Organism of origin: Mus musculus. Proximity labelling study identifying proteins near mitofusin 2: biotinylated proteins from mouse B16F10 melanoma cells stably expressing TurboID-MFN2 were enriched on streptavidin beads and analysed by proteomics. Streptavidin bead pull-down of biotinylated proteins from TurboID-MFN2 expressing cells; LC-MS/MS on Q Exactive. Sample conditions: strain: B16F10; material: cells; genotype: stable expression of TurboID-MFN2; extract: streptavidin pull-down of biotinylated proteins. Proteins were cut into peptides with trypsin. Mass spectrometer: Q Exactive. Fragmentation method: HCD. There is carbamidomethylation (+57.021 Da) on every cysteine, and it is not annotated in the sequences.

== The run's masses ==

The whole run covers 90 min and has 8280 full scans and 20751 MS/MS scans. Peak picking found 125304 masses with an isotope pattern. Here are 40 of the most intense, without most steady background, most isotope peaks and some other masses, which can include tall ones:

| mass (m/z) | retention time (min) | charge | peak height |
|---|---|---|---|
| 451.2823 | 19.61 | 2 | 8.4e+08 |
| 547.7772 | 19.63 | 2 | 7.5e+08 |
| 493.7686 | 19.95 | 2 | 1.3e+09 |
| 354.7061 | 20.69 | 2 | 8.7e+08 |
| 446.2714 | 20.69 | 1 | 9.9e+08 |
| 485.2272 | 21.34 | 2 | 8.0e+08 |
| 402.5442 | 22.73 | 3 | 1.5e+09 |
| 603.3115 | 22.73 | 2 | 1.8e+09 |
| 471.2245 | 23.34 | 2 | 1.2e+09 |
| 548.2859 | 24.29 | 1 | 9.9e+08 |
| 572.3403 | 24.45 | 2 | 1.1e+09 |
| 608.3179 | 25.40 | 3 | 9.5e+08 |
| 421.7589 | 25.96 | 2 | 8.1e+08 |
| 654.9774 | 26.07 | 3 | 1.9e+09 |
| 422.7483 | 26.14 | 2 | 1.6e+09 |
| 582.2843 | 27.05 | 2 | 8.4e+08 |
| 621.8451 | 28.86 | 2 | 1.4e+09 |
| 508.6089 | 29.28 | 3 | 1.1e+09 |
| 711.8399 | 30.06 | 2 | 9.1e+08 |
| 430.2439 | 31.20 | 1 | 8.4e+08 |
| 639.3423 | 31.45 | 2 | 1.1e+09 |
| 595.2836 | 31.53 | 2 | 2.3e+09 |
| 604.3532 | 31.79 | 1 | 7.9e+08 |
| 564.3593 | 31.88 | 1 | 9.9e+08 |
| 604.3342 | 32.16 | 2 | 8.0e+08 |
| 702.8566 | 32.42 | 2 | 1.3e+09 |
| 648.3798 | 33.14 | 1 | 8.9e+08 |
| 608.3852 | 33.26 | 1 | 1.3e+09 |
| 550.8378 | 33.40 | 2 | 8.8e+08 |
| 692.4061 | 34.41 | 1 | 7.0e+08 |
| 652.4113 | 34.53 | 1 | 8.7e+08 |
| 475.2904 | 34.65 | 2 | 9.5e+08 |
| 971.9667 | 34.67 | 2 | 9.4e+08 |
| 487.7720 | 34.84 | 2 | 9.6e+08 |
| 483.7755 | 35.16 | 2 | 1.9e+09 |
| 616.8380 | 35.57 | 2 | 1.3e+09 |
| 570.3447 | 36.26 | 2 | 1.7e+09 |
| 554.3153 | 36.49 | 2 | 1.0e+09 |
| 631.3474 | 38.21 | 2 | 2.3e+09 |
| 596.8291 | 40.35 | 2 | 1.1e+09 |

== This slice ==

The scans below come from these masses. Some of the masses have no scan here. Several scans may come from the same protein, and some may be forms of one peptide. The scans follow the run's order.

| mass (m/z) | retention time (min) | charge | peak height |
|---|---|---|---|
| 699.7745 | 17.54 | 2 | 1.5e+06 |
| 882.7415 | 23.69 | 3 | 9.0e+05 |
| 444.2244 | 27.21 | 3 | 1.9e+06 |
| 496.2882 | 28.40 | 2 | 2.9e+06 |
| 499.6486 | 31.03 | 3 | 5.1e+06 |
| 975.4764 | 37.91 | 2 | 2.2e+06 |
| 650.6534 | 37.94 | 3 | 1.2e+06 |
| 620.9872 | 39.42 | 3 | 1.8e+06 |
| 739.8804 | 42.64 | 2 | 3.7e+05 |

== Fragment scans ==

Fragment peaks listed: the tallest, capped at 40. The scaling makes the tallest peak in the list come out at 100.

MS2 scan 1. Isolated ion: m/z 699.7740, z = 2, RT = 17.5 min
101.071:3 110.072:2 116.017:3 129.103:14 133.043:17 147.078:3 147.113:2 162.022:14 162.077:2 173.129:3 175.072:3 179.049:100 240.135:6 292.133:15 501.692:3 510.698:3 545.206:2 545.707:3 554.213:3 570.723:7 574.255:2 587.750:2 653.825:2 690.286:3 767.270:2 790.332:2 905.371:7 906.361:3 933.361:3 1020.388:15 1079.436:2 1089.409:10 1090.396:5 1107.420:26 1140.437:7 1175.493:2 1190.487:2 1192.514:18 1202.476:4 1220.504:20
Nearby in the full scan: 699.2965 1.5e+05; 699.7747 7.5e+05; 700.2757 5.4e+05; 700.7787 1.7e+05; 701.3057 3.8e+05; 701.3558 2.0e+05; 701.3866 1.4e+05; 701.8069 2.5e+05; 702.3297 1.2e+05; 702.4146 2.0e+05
Peak identities: {"y1": 179.05, "y2": 292.13, "b2": 175.07, "b5": 574.26, "b7": 790.33, "b9": 1020.39, "b9 2+": 510.70, "b10": 1107.42, "b10 2+": 554.21, "b11": 1220.50, "b9-H2O 2+": 501.69, "b10-H2O": 1089.41, "b10-NH3": 1090.40, "b10-H2O 2+": 545.21, "a2": 147.08, "a11": 1192.51, "immonium Q": 101.07, "immonium C(cam)": 133.04}
Top hit: SSQDRSEDDSLC, probability 99%

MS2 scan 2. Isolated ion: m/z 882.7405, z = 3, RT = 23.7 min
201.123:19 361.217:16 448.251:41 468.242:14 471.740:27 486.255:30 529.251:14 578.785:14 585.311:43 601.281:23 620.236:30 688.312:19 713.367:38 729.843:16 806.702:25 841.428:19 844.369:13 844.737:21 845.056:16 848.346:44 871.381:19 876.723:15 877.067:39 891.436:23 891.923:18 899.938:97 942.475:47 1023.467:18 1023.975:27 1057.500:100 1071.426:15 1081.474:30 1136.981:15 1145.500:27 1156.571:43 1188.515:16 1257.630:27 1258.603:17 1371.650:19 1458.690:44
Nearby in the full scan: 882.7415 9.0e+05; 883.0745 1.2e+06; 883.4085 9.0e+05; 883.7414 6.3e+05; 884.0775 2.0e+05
Peak identities: {"y3": 361.22, "y4": 448.25, "y5": 585.31, "y6": 713.37, "y7": 841.43, "y8": 942.48, "y8 2+": 471.74, "y9": 1057.50, "y9 2+": 529.25, "y10": 1156.57, "y10 2+": 578.79, "y11": 1257.63, "y12": 1371.65, "y13": 1458.69, "y13 2+": 729.84, "y17 2+": 899.94, "y19 2+": 1023.47, "y21 2+": 1145.50, "y22 3+": 806.70, "b4": 486.26, "b5": 601.28, "b6": 688.31, "b7": 848.35, "b11": 1188.52, "y21-NH3 2+": 1136.98, "b4-H2O": 468.24, "b10-H2O": 1071.43, "a2": 201.12, "precursor-NH3 3+": 877.07, "y19 2+ isotope": 1023.98}
Top hit: DLKEDSCPGSVSNTVDTQQHSSVR, probability 99%

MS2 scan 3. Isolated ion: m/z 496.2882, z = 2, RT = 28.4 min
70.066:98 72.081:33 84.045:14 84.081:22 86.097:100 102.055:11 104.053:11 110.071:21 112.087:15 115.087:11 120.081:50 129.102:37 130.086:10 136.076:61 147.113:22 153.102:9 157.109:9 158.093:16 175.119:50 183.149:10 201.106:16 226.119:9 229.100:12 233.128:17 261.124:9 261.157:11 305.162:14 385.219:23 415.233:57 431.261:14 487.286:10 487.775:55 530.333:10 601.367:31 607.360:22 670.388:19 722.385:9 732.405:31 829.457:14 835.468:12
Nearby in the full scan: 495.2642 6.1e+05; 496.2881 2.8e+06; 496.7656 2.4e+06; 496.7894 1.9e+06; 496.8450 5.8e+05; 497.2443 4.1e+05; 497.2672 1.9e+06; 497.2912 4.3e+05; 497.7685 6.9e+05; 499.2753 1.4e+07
Peak identities: {"y1": 175.12, "y5": 607.36, "y6": 722.39, "y7": 835.47, "b3": 385.22, "b6": 670.39, "y1-H2O": 157.11, "y1-NH3": 158.09, "y2-NH3": 305.16, "precursor-H2O 2+": 487.29, "precursor-NH3 2+": 487.78, "immonium L/I": 86.10, "immonium R-NH3": 112.09, "immonium F": 120.08}
Top hit: RLDTLAFR, probability 99%
Probably mixed in: YPMAVGLNK, 2+, precursor 496.77. Ions: y1 147.11, b2 261.12, y2 261.16, y4 431.26, y5 530.33, y6 601.37, y7 732.41, y8 829.46

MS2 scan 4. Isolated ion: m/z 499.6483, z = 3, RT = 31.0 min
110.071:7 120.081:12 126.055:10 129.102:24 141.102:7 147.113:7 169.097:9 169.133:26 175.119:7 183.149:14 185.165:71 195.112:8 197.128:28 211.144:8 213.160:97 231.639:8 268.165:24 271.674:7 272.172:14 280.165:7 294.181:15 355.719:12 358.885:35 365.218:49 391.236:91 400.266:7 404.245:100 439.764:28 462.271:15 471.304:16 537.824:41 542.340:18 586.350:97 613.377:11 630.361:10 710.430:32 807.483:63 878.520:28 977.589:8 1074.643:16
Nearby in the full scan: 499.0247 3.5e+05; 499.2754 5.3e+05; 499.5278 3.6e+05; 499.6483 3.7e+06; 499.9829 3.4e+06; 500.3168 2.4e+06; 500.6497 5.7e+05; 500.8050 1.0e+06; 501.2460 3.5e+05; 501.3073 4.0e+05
Peak identities: {"y1": 175.12, "y2": 272.17, "y3": 400.27, "y4": 471.30, "y5": 542.34, "y5 2+": 271.67, "y6": 613.38, "y7": 710.43, "y7 2+": 355.72, "y8": 807.48, "y8 2+": 404.25, "y9": 878.52, "y9 2+": 439.76, "y10": 977.59, "y11": 1074.64, "y11 2+": 537.82, "y12 2+": 586.35, "y12 3+": 391.24, "b2": 213.16, "a2": 185.17, "int AP-CO": 141.10, "int AP": 169.10, "int PV-CO": 169.13, "int LP-CO": 183.15, "int PP": 195.11, "int PV": 197.13, "int LP": 211.14, "int PVA": 268.17, "int PPV": 294.18, "int PPVA": 365.22, "int PPVAP": 462.27}
Top hit: VLLPPVAPPAAAKPR, probability 99%

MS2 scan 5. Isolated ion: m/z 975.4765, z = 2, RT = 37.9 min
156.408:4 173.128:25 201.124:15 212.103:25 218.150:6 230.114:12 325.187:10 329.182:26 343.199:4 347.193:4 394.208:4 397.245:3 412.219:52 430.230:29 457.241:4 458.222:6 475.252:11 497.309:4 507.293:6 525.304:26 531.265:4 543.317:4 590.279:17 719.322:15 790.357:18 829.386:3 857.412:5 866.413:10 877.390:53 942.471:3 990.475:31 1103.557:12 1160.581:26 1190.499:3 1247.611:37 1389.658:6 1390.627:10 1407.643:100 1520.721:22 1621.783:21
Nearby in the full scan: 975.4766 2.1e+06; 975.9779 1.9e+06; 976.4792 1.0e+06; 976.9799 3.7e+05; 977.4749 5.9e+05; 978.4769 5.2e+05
Peak identities: {"y2": 218.15, "y3": 347.19, "y4": 475.25, "y5": 590.28, "y6": 719.32, "y7": 790.36, "y8": 877.39, "y9": 990.48, "y10": 1103.56, "y12": 1247.61, "y13": 1407.64, "y14": 1520.72, "y15": 1621.78, "b2": 201.12, "b3": 329.18, "b4": 430.23, "b5": 543.32, "y4-H2O": 457.24, "y4-NH3": 458.22, "y13-NH3": 1390.63, "y16-H2O 2+": 866.41, "b4-H2O": 412.22, "b5-H2O": 525.30, "b8-H2O": 829.39, "b9-H2O": 942.47, "a2": 173.13, "int QT-H2O": 212.10, "int QT": 230.11, "int IQT-H2O": 325.19, "int IQT": 343.20}
Top hit: SIQTICSGLLSAEDQEAK, probability 99%

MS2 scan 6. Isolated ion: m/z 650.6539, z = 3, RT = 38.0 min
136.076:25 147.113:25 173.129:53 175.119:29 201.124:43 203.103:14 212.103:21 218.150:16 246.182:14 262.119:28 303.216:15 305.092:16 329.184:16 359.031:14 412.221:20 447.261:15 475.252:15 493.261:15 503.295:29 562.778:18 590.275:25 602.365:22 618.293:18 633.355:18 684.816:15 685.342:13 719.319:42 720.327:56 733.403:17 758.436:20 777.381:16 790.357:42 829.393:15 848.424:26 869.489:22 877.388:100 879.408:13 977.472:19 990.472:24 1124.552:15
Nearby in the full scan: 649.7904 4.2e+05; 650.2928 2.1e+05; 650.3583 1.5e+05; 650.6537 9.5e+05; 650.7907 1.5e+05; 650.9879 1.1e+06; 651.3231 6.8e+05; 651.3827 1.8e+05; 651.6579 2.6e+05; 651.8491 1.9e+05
The same neutral mass as scan 5, in a different charge state and at about the same time. The peaks in common include that scan's b3, y2, y4, y5, y6, y7, y8 and y9.
Peak identities: {"y1": 147.11, "y2": 218.15, "y4": 475.25, "y5": 590.28, "y6": 719.32, "y7": 790.36, "y8": 877.39, "y9": 990.47, "b2": 201.12, "b3": 329.18, "b4-H2O": 412.22, "b8-H2O": 829.39, "a2": 173.13, "int CSG": 305.09}
Top hit: SIQTICSGLLSAEDQEAK, probability 99%

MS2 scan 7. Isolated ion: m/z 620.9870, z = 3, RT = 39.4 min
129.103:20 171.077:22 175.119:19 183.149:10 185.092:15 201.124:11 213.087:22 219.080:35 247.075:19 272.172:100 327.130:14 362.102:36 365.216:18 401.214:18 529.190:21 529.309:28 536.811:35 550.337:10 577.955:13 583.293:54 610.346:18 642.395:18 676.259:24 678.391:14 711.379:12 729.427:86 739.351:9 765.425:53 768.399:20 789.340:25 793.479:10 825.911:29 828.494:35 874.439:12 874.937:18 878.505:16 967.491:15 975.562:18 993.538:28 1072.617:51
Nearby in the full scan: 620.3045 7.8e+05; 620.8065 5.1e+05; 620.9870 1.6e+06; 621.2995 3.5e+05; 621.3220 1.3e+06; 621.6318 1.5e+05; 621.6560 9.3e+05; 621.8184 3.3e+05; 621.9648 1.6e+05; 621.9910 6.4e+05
Peak identities: {"y1": 175.12, "y2": 272.17, "y3": 401.21, "y4": 529.31, "y5": 642.40, "y6": 729.43, "y6 2+": 365.22, "y7": 828.49, "y8": 975.56, "y9": 1072.62, "y9 2+": 536.81, "y10 2+": 610.35, "y12 2+": 711.38, "y13 2+": 768.40, "y14 2+": 825.91, "y15 2+": 874.44, "y15 3+": 583.29, "b7": 789.34, "a2": 183.15, "int PD-CO": 185.09, "int SL": 201.12, "int PD": 213.09, "int PDN": 327.13, "int PDNSD": 529.19, "int PDNSDF": 676.26, "y15 2+ isotope": 874.94}
Top hit: IPDNSDFPFVSLKEPR, probability 99%

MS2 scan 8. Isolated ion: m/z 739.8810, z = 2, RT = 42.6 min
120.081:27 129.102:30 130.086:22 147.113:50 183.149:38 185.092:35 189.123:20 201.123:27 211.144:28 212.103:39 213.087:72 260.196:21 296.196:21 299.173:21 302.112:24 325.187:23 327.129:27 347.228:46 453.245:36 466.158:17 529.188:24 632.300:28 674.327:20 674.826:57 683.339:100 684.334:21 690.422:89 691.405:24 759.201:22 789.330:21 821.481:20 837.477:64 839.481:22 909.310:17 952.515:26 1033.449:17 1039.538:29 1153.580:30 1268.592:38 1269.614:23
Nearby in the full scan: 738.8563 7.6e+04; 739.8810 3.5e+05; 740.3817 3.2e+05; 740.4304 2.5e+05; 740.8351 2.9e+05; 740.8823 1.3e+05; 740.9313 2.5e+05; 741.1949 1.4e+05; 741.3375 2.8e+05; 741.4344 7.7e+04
Compared with scan 7, this peptide measures about 382.19 Da lighter. Shared peaks include scan 7's b7. Shifted by that mass, divided by the ion's charge: scan 7's y4 to 147.11 (y1 here), y5 to 260.20 (y2 here), y6 to 347.23 (y3 here), y9 to 690.42 (y6 here), y15 2+ to 683.34 (y12 2+ here).
Peak identities: {"y1": 147.11, "y2": 260.20, "y3": 347.23, "y6": 690.42, "y7": 837.48, "y8": 952.52, "y9": 1039.54, "y10": 1153.58, "y11": 1268.59, "y12 2+": 683.34, "b2": 211.14, "b7": 789.33, "b9": 1033.45, "y1-H2O": 129.10, "y1-NH3": 130.09, "y12-H2O 2+": 674.33, "y12-NH3 2+": 674.83, "a2": 183.15, "int PD-CO": 185.09, "int SL": 201.12, "int PD": 213.09, "int PDN": 327.13, "int PDNSD": 529.19, "immonium F": 120.08}
Top hit: IPDNSDFPFVSLK, probability 99%

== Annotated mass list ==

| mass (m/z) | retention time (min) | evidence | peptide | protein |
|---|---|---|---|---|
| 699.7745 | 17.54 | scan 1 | SSQDRSEDDSLC | Rsbn1l |
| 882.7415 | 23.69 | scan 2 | DLKEDSCPGSVSNTVDTQQHSSVR | Rsbn1l |
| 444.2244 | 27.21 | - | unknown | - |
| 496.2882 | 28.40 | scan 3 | RLDTLAFR | Rsbn1l |
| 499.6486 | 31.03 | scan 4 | VLLPPVAPPAAAKPR | Rsbn1l |
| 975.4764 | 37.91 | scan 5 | SIQTICSGLLSAEDQEAK | Rsbn1l |
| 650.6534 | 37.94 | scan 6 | SIQTICSGLLSAEDQEAK | Rsbn1l |
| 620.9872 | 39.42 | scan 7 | IPDNSDFPFVSLKEPR | Rsbn1l |
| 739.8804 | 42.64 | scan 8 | IPDNSDFPFVSLK | Rsbn1l |

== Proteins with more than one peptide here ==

- Scans 1, 2, 3, 4, 5, 6, 7 and 8: 7 peptides of Round spermatid basic protein 1-like (Rsbn1l, D3Z0K6). These scans cover residues 130-144, 254-271, 295-310, 317-324 and 786-821 of its 821 residues.